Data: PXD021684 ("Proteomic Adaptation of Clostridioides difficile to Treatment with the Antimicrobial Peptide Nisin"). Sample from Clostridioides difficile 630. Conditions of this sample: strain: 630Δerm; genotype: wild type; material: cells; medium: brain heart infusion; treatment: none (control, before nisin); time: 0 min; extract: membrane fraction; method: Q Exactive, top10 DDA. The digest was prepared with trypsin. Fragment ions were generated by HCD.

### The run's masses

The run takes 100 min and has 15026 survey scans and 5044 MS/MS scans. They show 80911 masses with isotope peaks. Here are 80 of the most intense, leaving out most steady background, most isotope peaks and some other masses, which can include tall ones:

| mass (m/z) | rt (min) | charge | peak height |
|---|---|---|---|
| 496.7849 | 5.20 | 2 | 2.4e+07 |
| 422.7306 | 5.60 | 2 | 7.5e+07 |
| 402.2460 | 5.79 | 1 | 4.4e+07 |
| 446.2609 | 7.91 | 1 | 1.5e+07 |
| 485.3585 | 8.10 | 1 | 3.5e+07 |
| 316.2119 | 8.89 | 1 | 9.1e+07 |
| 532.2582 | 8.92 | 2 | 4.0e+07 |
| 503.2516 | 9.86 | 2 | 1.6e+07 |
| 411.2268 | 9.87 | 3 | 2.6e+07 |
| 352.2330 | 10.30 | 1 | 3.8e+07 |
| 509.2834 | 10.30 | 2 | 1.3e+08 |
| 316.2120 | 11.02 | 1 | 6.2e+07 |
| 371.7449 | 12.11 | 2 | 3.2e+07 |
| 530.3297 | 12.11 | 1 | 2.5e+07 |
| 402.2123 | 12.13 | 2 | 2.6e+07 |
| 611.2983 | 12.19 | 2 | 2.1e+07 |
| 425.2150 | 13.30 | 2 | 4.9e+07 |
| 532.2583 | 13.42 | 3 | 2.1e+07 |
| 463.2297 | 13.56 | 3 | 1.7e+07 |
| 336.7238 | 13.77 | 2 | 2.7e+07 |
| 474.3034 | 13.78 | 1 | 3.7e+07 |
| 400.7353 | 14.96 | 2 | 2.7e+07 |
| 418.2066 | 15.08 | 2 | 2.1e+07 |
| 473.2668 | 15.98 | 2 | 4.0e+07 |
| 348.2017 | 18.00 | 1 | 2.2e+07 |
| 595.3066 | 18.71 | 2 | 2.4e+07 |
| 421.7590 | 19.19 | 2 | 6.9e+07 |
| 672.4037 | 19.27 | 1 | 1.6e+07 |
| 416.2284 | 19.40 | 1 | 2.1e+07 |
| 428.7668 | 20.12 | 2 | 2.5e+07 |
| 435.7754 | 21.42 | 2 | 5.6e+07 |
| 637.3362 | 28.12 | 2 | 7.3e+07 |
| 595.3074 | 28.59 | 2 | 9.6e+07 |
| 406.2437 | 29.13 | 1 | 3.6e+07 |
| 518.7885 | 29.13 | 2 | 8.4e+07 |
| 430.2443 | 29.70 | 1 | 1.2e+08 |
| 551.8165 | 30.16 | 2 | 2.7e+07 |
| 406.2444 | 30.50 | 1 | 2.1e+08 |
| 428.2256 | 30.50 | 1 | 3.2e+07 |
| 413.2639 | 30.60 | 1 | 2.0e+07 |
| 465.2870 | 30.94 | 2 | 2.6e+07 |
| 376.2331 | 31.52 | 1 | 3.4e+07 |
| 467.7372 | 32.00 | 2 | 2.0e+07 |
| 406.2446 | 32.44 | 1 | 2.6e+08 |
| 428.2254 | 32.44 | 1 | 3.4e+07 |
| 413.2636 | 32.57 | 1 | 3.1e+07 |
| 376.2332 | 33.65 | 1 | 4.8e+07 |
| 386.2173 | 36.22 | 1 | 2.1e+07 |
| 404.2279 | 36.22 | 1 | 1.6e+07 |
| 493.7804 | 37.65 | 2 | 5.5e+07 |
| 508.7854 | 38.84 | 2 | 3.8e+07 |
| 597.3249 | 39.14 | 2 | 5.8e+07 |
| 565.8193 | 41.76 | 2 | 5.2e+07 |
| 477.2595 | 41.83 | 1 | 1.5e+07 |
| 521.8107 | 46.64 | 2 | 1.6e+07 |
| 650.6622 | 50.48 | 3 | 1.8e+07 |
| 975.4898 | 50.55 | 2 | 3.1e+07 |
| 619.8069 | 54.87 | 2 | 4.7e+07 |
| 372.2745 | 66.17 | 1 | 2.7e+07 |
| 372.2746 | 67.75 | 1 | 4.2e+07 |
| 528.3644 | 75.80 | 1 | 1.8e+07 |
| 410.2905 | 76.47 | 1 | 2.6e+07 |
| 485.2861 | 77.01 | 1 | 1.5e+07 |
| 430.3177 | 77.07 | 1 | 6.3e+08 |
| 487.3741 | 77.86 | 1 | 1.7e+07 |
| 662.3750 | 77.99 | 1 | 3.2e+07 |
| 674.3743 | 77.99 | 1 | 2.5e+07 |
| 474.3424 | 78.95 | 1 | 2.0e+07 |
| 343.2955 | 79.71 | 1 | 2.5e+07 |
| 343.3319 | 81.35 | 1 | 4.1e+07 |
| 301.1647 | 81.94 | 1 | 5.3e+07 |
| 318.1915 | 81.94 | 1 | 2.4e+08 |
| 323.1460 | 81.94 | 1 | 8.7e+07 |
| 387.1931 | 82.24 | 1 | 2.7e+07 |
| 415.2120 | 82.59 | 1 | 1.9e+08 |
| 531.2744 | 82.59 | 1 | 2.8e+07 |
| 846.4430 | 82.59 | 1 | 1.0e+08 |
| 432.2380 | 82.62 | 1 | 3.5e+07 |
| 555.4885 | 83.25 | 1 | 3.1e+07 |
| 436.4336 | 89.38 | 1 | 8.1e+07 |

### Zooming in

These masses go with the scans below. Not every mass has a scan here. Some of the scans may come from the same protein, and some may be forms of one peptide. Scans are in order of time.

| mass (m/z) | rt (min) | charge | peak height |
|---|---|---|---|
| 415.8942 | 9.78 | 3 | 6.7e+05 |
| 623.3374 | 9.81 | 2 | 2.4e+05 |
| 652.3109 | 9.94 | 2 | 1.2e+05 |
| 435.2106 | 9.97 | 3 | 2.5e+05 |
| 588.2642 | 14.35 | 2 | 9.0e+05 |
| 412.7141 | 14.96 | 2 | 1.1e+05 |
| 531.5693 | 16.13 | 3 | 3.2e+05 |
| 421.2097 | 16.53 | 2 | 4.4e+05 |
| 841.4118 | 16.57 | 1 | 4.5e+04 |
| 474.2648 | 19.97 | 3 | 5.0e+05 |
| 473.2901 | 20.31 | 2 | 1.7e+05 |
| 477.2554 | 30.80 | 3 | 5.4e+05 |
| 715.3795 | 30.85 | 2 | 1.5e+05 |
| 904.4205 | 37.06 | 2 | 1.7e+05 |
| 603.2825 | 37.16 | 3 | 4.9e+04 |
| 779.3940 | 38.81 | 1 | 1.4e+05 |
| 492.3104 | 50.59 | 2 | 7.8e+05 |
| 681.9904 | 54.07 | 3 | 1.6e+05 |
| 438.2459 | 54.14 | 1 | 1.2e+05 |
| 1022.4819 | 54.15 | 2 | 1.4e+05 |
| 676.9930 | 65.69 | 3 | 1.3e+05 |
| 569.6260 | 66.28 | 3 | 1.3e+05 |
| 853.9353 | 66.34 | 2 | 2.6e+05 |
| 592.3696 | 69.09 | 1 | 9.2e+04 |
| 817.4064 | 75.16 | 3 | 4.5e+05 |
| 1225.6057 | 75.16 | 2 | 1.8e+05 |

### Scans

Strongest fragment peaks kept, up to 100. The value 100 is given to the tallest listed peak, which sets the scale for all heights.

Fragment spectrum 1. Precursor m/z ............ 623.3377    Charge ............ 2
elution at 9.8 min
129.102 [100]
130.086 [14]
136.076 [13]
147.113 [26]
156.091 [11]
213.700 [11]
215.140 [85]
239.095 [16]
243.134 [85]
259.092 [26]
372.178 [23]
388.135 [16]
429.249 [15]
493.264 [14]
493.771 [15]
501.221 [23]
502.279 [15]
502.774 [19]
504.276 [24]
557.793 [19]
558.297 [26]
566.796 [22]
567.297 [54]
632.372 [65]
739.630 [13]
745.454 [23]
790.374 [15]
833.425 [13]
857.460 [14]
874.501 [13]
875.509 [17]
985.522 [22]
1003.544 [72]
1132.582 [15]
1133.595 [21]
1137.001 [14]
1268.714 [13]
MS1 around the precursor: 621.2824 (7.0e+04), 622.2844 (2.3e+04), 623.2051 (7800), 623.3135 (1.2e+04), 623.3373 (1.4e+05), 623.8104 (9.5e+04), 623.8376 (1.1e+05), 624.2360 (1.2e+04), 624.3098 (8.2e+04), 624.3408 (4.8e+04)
Interpreted peaks: 147.113 (y1 +K), 504.276 (y5), 632.372 (y6 +K), 745.454 (y7 +I), 874.501 (y8 +E), 1003.544 (y9 +E), 502.279 (y9^2), 1132.582 (y10 +E), 566.796 (y10^2), 243.134 (b2 +IE), 372.178 (b3 +E), 501.221 (b4 +E), 129.102 (y1-H2O), 130.086 (y1-NH3), 429.249 (y4-H2O), 857.460 (y8-NH3), 985.522 (y9-H2O), 493.264 (y9-H2O^2), 493.771 (y9-NH3^2), 557.793 (y10-H2O^2), 215.140 (a2), 259.092 (EE internal), 388.135 (EEE internal), 558.297 (y10-H2O^2 iso1), 1133.595 (y10 iso1)
Interpretation: IEEEIKGATQK 99%
Protein: Ferrous iron transport protein B (feoB2, Q180B7)

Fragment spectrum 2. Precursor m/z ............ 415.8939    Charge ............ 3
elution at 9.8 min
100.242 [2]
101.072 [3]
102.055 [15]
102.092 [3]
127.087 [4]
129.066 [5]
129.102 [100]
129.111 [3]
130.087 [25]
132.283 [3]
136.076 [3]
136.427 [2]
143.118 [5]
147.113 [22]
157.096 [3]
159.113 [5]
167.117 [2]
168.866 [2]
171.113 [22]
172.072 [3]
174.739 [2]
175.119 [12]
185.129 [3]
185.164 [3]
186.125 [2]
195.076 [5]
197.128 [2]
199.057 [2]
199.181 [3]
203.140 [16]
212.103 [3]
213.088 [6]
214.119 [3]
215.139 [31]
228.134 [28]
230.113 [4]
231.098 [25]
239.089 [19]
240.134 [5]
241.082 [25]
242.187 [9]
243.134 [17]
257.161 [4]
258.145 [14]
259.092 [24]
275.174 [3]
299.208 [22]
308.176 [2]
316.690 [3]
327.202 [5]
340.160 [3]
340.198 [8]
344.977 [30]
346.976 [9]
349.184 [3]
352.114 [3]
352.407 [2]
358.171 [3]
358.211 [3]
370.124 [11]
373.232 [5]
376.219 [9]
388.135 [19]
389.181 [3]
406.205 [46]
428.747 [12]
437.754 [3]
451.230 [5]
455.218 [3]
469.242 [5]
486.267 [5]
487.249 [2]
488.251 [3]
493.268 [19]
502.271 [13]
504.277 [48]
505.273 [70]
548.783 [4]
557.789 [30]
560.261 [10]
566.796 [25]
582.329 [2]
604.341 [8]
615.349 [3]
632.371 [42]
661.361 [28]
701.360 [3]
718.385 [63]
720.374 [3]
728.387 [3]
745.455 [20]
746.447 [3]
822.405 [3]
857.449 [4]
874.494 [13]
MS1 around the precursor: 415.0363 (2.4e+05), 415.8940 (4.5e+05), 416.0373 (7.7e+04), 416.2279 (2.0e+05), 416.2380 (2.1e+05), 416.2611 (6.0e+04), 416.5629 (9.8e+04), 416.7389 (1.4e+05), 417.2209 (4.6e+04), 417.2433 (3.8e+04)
The same neutral mass as scan 1, at another charge and at about the same time. Shared peaks include scan 1's b2, y1, y5, y6, y7, y8, y9^2 and y10^2.
Interpreted peaks: 147.113 (y1 +K), 275.174 (y2 +Q), 376.219 (y3 +T), 504.277 (y5 +GA), 632.371 (y6 +K), 316.690 (y6^2), 745.455 (y7 +I), 373.232 (y7^2), 874.494 (y8 +E), 437.754 (y8^2), 502.271 (y9^2 +E), 566.796 (y10^2 +E), 243.134 (b2 +IE), 129.102 (y1-H2O), 130.087 (y1-NH3), 257.161 (y2-H2O), 258.145 (y2-NH3), 358.211 (y3-H2O), 486.267 (y5-H2O), 487.249 (y5-NH3), 615.349 (y6-NH3), 308.176 (y6-NH3^2), 428.747 (y8-H2O^2), 493.268 (y9-H2O^2), 557.789 (y10-H2O^2), 215.139 (a2), 212.103 (GAT-H2O internal), 230.113 (GAT internal), 299.208 (IKG internal), 358.171 (GATQ internal), 370.124 (EEE-H2O internal), 388.135 (EEE internal), 101.072 (immonium Q), 102.055 (immonium E)
Interpretation: IEEEIKGATQK 99%
Protein: Ferrous iron transport protein B (feoB2, Q180B7)
Probable co-eluting peptide: LGGVVGSSR/2 at m/z 416.24, with 171.113 (b2), 175.119 (y1), 228.134 (b3), 327.202 (b4), 349.184 (y3), 406.205 (y4), 505.273 (y5), 604.341 (y6), 661.361 (y7), 718.385 (y8)

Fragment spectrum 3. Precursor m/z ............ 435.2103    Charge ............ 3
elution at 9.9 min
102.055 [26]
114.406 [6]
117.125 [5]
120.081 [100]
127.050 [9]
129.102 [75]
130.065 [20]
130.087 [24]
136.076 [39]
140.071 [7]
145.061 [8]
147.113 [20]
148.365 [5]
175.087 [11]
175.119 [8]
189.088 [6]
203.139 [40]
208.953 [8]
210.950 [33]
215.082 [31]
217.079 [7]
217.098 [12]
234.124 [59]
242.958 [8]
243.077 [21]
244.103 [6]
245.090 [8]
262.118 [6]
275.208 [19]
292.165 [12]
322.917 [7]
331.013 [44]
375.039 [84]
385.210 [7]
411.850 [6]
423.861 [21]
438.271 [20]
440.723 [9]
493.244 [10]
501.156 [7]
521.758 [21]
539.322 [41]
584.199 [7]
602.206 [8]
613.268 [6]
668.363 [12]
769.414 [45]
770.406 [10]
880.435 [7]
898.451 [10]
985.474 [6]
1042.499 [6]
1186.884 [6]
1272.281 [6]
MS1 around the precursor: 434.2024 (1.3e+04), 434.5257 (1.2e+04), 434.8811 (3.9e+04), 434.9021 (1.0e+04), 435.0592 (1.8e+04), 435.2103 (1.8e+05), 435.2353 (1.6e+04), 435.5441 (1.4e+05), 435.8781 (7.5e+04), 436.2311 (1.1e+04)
Interpreted peaks: 147.113 (y1 +K), 275.208 (y2 +K), 438.271 (y3 +Y), 539.322 (y4 +T), 668.363 (y5 +E), 769.414 (y6 +T), 385.210 (y6^2), 898.451 (y7 +E), 985.474 (y8 +S), 493.244 (y8^2), 1042.499 (y9 +G), 521.758 (y9^2), 262.118 (b2 +NF), 129.102 (y1-H2O), 130.087 (y1-NH3), 880.435 (y7-H2O), 440.723 (y7-H2O^2), 245.090 (b2-NH3), 234.124 (a2), 127.050 (GS-H2O internal), 145.061 (GS internal), 292.165 (YK internal), 102.055 (immonium E), 120.081 (immonium F), 136.076 (immonium Y)
Interpretation: NFGSETETYKK 99%
Protein: Ferrous iron transport protein B (feoB2, Q180B7)

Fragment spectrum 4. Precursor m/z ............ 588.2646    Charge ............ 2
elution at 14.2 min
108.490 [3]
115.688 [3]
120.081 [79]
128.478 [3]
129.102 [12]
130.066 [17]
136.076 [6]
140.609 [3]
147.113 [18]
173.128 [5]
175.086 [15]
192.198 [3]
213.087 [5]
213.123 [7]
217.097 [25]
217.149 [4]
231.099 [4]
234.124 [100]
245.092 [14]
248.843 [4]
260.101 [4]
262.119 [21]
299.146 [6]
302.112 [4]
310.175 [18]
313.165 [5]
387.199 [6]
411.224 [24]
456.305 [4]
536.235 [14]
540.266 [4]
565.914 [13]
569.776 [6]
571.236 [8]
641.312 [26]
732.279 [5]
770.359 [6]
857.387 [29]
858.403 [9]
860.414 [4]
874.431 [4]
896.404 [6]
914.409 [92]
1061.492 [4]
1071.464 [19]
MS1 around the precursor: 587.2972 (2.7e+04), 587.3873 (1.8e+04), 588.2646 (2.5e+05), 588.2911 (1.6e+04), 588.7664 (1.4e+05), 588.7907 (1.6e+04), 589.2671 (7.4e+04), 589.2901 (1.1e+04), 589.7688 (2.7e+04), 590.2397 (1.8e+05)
Against scan 3, the neutral mass is about 128.09 Da lighter. Shared peaks include scan 3's b2 and y1. Moved by the same mass: that scan's y3 to 310.175 (y2 here), y4 to 411.224 (y3 here), y5 to 540.266 (y4 here), y6 to 641.312 (y5 here), y7 to 770.359 (y6 here).
Interpreted peaks: 147.113 (y1 +K), 310.175 (y2 +Y), 411.224 (y3 +T), 540.266 (y4 +E), 641.312 (y5 +T), 770.359 (y6 +E), 857.387 (y7 +S), 914.409 (y8 +G), 262.119 (b2 +NF), 129.102 (y1-H2O), 896.404 (y8-H2O), 245.092 (b2-NH3), 302.112 (b3-NH3), 234.124 (a2), 213.087 (ET-H2O internal), 231.099 (ET internal), 120.081 (immonium F), 136.076 (immonium Y)
Interpretation: NFGSETETYK 99%
Protein: Ferrous iron transport protein B (feoB2, Q180B7)

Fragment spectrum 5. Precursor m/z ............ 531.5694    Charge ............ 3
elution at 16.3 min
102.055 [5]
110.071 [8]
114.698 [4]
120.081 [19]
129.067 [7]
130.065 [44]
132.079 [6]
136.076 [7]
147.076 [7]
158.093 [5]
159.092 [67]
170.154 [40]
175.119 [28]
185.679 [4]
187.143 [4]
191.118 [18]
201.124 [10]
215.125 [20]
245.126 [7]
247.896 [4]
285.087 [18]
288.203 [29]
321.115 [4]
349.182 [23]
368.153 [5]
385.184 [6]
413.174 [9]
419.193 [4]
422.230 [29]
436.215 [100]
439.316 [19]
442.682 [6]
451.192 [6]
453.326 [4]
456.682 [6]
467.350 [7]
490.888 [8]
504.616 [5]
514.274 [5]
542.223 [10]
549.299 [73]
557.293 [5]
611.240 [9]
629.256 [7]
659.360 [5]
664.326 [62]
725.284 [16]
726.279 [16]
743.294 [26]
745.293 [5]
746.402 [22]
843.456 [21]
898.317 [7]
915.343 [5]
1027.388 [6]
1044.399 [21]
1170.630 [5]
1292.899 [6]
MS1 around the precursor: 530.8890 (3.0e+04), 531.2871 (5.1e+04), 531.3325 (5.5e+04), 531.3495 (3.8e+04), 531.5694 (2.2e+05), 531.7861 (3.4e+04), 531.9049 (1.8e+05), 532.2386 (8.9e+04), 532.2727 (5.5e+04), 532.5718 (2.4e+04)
Interpreted peaks: 175.119 (y1 +R), 349.182 (y3 +SS), 436.215 (y4 +S), 549.299 (y5 +L), 664.326 (y6 +D), 413.174 (b4), 542.223 (b5 +E), 629.256 (b6 +S), 743.294 (b7 +N), 1044.399 (b9 +WD), 158.093 (y1-NH3), 245.126 (y2-NH3), 419.193 (y4-NH3), 611.240 (b6-H2O), 725.284 (b7-H2O), 456.682 (b8-NH3^2), 147.076 (a2), 385.184 (a4), 201.124 (LS internal), 102.055 (immonium E), 110.071 (immonium H), 159.092 (immonium W)
Interpretation: SSTHESNWDLSSSR 99%
Protein: Flagellar motor rotation protein MotB (Chemotaxis protein MotB) (motB, Q18CZ1)

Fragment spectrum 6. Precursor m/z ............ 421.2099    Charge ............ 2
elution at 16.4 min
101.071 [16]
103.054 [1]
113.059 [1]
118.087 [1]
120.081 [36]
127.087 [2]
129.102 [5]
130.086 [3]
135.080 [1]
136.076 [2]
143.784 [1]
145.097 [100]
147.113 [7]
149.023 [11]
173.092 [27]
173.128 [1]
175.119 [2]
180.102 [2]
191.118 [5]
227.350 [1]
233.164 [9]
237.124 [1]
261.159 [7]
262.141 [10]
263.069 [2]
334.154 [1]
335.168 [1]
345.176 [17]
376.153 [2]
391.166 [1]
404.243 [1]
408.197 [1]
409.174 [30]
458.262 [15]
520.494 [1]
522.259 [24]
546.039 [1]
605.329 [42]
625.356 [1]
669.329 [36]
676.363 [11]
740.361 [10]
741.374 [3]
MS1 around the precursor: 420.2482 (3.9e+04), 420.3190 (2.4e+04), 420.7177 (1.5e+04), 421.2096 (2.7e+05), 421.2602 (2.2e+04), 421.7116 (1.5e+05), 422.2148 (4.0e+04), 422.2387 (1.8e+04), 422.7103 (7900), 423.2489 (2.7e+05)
Interpreted peaks: 147.113 (y1 +K), 262.141 (y2 +D), 409.174 (y3 +M[Oxidation]), 522.259 (y4 +L), 669.329 (y5 +F), 335.168 (y5^2), 740.361 (y6 +A), 173.092 (b2 +TA), 129.102 (y1-H2O), 130.086 (y1-NH3), 345.176 (y3-CH4SO), 391.166 (y3-H2O), 458.262 (y4-CH4SO), 605.329 (y5-CH4SO), 676.363 (y6-CH4SO), 145.097 (a2), 233.164 (FL-CO internal), 261.159 (FL internal), 263.069 (M[Oxidation]D internal), 376.153 (LM[Oxidation]D internal), 408.197 (FLM[Oxidation] internal), 120.081 (immonium F)
Interpretation: TAFLM[Oxidation]DK 99%
Protein: Ferrous iron transport protein B (feoB2, Q180B7)

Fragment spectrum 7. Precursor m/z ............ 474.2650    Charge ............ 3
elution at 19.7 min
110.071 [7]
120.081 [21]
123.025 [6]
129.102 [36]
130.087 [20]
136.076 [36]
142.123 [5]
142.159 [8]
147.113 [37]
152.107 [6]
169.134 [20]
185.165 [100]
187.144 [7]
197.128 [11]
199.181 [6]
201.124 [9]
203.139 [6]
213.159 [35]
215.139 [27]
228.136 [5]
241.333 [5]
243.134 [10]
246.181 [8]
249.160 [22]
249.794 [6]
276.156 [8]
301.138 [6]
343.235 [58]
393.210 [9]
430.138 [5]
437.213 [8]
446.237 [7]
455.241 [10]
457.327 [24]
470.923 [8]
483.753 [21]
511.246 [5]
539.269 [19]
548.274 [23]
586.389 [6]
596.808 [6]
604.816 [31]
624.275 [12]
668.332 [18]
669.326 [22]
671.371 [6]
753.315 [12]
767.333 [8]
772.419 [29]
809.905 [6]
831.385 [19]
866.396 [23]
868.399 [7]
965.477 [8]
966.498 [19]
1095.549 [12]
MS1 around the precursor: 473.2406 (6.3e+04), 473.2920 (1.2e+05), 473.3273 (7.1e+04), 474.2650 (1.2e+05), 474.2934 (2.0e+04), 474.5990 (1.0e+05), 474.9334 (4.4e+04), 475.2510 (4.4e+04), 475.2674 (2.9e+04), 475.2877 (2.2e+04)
Interpreted peaks: 147.113 (y1 +K), 246.181 (y2 +V), 343.235 (y3 +P), 671.371 (y6 +DNV), 772.419 (y7 +T), 455.241 (y8^2 +H), 966.498 (y9 +G), 483.753 (y9^2), 1095.549 (y10 +E), 548.274 (y10^2), 604.816 (y11^2 +I), 213.159 (b2 +IV), 129.102 (y1-H2O), 130.087 (y1-NH3), 446.237 (y8-H2O^2), 539.269 (y10-H2O^2), 185.165 (a2), 169.134 (VP-CO internal), 197.128 (VP internal), 215.139 (IE-CO internal), 243.134 (IE internal), 437.213 (IEGH internal), 110.071 (immonium H)
Interpretation: IVIEGHTDNVPVK 99%
Protein: Flagellar motor rotation protein MotB (Chemotaxis protein MotB) (motB, Q18CZ1)

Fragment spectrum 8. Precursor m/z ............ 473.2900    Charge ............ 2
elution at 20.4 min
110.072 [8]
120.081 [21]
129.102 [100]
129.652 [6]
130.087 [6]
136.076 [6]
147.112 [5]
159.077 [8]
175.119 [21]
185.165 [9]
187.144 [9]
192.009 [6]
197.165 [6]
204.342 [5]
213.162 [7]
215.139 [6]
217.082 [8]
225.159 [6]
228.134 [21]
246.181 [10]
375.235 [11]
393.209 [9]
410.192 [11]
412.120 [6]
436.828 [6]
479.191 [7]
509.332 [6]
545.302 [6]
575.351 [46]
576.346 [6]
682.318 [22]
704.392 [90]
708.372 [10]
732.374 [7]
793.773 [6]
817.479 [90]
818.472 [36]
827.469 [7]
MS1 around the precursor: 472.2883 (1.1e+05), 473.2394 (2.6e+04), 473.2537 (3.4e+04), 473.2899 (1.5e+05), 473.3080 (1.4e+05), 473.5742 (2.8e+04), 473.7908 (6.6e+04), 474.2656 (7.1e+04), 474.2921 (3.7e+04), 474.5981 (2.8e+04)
Interpreted peaks: 175.119 (y1 +R), 375.235 (y3 +LS), 575.351 (y5 +SI), 704.392 (y6 +E), 817.479 (y7 +L), 225.159 (b2-NH3), 217.082 (ES internal)
Interpretation: KLESILSR 99%
Protein: Ferrous iron transport protein B (feoB2, Q180B7)

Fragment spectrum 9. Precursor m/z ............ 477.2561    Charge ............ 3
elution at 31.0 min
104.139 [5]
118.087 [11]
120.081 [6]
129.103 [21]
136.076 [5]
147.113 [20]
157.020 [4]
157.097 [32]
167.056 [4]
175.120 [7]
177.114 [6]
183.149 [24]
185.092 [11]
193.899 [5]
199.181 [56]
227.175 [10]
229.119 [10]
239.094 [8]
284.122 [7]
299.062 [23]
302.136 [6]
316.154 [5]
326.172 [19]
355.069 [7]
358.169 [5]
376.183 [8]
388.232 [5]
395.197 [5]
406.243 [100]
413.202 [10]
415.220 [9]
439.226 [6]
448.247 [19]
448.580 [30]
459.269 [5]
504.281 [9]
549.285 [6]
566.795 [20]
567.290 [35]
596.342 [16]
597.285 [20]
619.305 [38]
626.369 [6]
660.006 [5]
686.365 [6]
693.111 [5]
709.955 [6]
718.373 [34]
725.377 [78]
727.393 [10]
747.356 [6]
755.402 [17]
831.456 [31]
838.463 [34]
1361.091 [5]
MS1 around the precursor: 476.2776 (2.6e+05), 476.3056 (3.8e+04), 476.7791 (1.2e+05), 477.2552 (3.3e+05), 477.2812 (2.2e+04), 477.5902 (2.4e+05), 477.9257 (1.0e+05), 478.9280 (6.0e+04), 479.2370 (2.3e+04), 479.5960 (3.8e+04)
Interpreted peaks: 147.113 (y1 +K), 376.183 (y3 +ND), 504.281 (y4 +K), 619.305 (y5 +D), 718.373 (y6 +V), 831.456 (y7 +L), 566.795 (y10^2 +DSV), 448.247 (y12^3 +PI), 185.092 (b2 +SP), 413.202 (b4 +ID), 129.103 (y1-H2O), 358.169 (y3-H2O), 395.197 (b4-H2O), 157.097 (a2), 284.122 (DSV-H2O internal), 302.136 (DSV internal), 326.172 (PID internal), 415.220 (IDSV internal), 448.580 (y12^3 iso1)
Interpretation: SPIDSVLVDKNDK 99%
Protein: Flagellar motor rotation protein MotB (Chemotaxis protein MotB) (motB, Q18CZ1)

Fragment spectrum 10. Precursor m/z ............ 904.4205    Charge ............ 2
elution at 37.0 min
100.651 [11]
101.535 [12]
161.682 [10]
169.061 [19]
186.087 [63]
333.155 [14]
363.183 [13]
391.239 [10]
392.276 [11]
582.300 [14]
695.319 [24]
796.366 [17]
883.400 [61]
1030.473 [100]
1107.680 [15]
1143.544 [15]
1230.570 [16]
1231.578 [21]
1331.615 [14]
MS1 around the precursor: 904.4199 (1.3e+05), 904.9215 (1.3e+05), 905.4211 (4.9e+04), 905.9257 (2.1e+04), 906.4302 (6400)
Interpreted peaks: 363.183 (y3 +SEK), 695.319 (y7), 796.366 (y8 +T), 883.400 (y9 +S), 1030.473 (y10 +F), 1143.544 (y11 +I), 1230.570 (y12 +S), 1331.615 (y13 +T), 186.087 (b2 +GQ), 333.155 (b3 +F), 169.061 (b2-NH3), 1231.578 (y12 iso1)
Interpretation: GQFSGTSIFSTGSSTSEK 99%
Protein: Flagellar motor rotation protein MotB (Chemotaxis protein MotB) (motB, Q18CZ1)

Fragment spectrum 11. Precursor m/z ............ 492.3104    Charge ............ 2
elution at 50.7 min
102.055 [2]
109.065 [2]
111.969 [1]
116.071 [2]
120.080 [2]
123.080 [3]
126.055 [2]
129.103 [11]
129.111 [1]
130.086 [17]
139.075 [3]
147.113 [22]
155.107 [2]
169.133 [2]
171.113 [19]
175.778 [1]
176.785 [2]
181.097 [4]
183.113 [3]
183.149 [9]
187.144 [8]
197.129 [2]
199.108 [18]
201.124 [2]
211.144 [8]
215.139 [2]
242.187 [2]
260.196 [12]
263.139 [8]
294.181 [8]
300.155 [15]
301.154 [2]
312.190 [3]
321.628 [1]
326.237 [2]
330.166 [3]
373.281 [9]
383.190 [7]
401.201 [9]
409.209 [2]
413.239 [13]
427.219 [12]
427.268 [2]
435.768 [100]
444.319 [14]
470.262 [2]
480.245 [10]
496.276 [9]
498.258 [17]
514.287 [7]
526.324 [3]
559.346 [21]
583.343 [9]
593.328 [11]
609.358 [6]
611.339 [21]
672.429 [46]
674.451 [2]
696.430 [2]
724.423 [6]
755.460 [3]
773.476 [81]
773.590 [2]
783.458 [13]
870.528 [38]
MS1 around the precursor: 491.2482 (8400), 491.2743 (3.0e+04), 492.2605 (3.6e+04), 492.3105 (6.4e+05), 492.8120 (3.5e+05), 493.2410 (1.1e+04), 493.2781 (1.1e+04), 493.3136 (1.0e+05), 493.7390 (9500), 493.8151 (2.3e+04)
Interpreted peaks: 147.113 (y1 +K), 260.196 (y2 +I), 373.281 (y3 +L), 444.319 (y4 +A), 559.346 (y5 +D), 672.429 (y6 +I), 773.476 (y7 +T), 870.528 (y8 +P), 435.768 (y8^2), 211.144 (b2 +IP), 312.190 (b3 +T), 611.339 (b6 +IDA), 724.423 (b7 +L), 129.103 (y1-H2O), 130.086 (y1-NH3), 242.187 (y2-H2O), 755.460 (y7-H2O), 294.181 (b3-H2O), 593.328 (b6-H2O), 183.149 (a2), 583.343 (a6), 696.430 (a7), 171.113 (PT-CO internal), 181.097 (PT-H2O internal), 187.144 (TI-CO internal), 197.129 (TI-H2O internal), 199.108 (PT internal), 215.139 (TI internal), 300.155 (IDA internal), 330.166 (TID internal), 401.201 (TIDA internal), 413.239 (IDAL internal), 427.219 (PTID internal), 498.258 (PTIDA internal)
Interpretation: IPTIDALIK 99%
Protein: Ferrous iron transport protein B (feoB2, Q180B7)

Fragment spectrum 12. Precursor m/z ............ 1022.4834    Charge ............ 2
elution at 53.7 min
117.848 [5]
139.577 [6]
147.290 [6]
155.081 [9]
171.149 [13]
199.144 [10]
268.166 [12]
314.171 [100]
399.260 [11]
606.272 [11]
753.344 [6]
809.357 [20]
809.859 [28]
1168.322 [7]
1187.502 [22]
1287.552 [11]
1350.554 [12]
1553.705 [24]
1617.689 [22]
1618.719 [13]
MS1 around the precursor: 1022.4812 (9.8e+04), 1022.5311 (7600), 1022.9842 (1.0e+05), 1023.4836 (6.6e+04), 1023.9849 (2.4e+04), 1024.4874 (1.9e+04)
Interpreted peaks: 606.272 (y5), 753.344 (y6 +F), 1187.502 (y10), 1350.554 (y11 +Y), 1617.689 (y14 +PGI), 809.357 (y14^2), 199.144 (b2 +VV), 314.171 (b3 +D), 1553.705 (y14-CH4SO), 171.149 (a2), 155.081 (PG internal), 268.166 (LPG internal), 809.859 (y14^2 iso1)
Interpretation: VVDLPGIYAM[Oxidation]DTFSNEEK 90%
Protein: Ferrous iron transport protein B (feoB2, Q180B7)

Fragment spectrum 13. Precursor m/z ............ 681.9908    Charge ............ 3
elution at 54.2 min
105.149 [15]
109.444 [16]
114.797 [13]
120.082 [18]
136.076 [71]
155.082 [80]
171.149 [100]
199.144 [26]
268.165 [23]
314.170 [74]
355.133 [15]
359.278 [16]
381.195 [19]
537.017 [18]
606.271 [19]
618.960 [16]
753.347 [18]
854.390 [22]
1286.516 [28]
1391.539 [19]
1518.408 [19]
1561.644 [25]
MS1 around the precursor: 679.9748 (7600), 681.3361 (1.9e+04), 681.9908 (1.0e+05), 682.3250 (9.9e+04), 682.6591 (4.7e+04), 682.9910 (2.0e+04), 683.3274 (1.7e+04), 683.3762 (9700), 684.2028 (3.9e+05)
Same neutral mass as scan 12, at another charge and at about the same time. Recurring here: that scan's b2, b3, y5 and y6.
Interpreted peaks: 606.271 (y5), 753.347 (y6 +F), 854.390 (y7 +T), 199.144 (b2 +VV), 314.170 (b3 +D), 171.149 (a2), 155.082 (PG internal), 268.165 (LPG internal), 120.082 (immonium F), 136.076 (immonium Y)
Interpretation: VVDLPGIYAM[Oxidation]DTFSNEEK 85%
Protein: Ferrous iron transport protein B (feoB2, Q180B7)

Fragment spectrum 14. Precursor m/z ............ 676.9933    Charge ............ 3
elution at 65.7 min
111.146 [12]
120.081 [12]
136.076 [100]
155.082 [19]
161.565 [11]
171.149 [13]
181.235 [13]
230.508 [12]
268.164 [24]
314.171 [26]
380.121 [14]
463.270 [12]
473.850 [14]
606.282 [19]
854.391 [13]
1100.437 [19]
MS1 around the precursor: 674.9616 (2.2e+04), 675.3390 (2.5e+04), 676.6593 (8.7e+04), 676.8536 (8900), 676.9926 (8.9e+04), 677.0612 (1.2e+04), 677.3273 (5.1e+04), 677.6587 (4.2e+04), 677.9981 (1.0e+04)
Interpreted peaks: 606.282 (y5), 854.391 (y7 +TF), 1100.437 (y9 +MD), 314.171 (b3 +VVD), 171.149 (a2), 155.082 (PG internal), 268.164 (LPG internal), 120.081 (immonium F), 136.076 (immonium Y)
Interpretation: VVDLPGIYAMDTFSNEEK isolated at M+1 60%
Protein: Ferrous iron transport protein B (feoB2, Q180B7), if the peptide is right

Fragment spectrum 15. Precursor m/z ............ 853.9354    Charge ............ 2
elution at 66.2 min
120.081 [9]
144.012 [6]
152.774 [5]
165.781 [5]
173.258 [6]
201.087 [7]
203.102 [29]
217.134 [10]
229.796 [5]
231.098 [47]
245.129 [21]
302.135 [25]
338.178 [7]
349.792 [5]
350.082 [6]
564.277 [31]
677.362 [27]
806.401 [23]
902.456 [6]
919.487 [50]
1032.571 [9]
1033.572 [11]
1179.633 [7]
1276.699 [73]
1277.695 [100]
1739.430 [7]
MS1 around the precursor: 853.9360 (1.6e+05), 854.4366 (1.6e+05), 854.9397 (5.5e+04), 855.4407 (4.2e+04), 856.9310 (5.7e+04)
Interpreted peaks: 338.178 (y2 +YR), 564.277 (y4 +PE), 677.362 (y5 +L), 806.401 (y6 +E), 919.487 (y7 +L), 1032.571 (y8 +I), 1179.633 (y9 +F), 1276.699 (y10 +P), 231.098 (b2 +TE), 302.135 (b3 +A), 902.456 (y7-NH3), 203.102 (a2), 201.087 (EA internal), 217.134 (PF-CO internal), 245.129 (PF internal), 120.081 (immonium F), 1033.572 (y8 iso1), 1277.695 (y10 iso1)
Interpretation: TEAEPFILELPEYR 99%
Protein: Ferrous iron transport protein B (feoB2, Q180B7)

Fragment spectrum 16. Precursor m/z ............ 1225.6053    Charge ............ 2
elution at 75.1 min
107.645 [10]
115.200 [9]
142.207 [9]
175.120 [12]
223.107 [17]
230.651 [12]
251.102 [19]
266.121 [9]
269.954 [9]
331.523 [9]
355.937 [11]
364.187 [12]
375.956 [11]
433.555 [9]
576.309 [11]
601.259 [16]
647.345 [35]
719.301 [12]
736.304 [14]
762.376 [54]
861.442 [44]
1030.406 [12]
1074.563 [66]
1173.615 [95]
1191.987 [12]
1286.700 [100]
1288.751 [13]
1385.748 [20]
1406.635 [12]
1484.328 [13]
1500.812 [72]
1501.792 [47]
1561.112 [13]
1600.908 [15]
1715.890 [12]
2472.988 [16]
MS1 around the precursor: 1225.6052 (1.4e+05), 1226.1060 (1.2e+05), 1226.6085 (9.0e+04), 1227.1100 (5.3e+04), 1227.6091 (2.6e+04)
Interpreted peaks: 175.120 (y1 +R), 576.309 (y5), 647.345 (y6 +A), 762.376 (y7 +D), 861.442 (y8 +V), 1074.563 (y10 +NV), 1173.615 (y11 +V), 1286.700 (y12 +I), 1385.748 (y13 +V), 1500.812 (y14 +D), 251.102 (b2 +SY), 364.187 (b3 +L), 736.304 (b6 +ENE), 719.301 (b6-NH3), 223.107 (a2)
Interpretation: SYLENEDVDVIVNVVDASNLSR 99%
Protein: Ferrous iron transport protein B (feoB2, Q180B7)

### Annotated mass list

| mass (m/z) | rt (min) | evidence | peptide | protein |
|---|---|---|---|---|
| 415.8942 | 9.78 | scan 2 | IEEEIKGATQK | feoB2 |
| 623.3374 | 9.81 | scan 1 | IEEEIKGATQK | feoB2 |
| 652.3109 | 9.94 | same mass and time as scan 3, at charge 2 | NFGSETETYKK | feoB2 |
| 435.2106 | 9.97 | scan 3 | NFGSETETYKK | feoB2 |
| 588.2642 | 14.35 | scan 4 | NFGSETETYK | feoB2 |
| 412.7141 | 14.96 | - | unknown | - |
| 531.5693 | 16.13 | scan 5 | SSTHESNWDLSSSR | motB |
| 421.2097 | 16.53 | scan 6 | TAFLM[Oxidation]DK | feoB2 |
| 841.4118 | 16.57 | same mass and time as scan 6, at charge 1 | TAFLM[Oxidation]DK | feoB2 |
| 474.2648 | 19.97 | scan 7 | IVIEGHTDNVPVK | motB |
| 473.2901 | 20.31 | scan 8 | KLESILSR | feoB2 |
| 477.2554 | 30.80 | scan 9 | SPIDSVLVDKNDK | motB |
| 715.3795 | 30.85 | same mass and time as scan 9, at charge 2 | SPIDSVLVDKNDK | motB |
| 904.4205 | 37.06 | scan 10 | GQFSGTSIFSTGSSTSEK | motB |
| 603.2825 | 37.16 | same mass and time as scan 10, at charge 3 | GQFSGTSIFSTGSSTSEK | motB |
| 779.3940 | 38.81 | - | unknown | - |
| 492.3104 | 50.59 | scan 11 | IPTIDALIK | feoB2 |
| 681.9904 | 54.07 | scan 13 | VVDLPGIYAM[Oxidation]DTFSNEEK | feoB2 |
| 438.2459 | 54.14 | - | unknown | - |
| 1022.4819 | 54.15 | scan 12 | VVDLPGIYAM[Oxidation]DTFSNEEK | feoB2 |
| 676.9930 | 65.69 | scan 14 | VVDLPGIYAMDTFSNEEK isolated at M+1 (uncertain) | feoB2, if the peptide is right |
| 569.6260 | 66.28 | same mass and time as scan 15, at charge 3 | TEAEPFILELPEYR | feoB2 |
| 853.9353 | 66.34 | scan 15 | TEAEPFILELPEYR | feoB2 |
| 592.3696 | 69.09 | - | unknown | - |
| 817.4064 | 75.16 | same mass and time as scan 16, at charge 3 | SYLENEDVDVIVNVVDASNLSR | feoB2 |
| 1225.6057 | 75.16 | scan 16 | SYLENEDVDVIVNVVDASNLSR | feoB2 |

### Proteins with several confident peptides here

- Scans 1, 2, 3, 4, 6, 8, 11, 12, 13, 15 and 16: 9 peptides of Ferrous iron transport protein B (feoB2, Q180B7). These scans cover residues 49-66, 70-91, 150-160, 167-184, 301-307 and 405-427 of its 648 residues. Scan 14 may belong here too.
- Scans 5, 7, 9 and 10: 4 peptides of Flagellar motor rotation protein MotB (Chemotaxis protein MotB) (motB, Q18CZ1). These scans cover residues 55-85 and 153-179 of its 231 residues.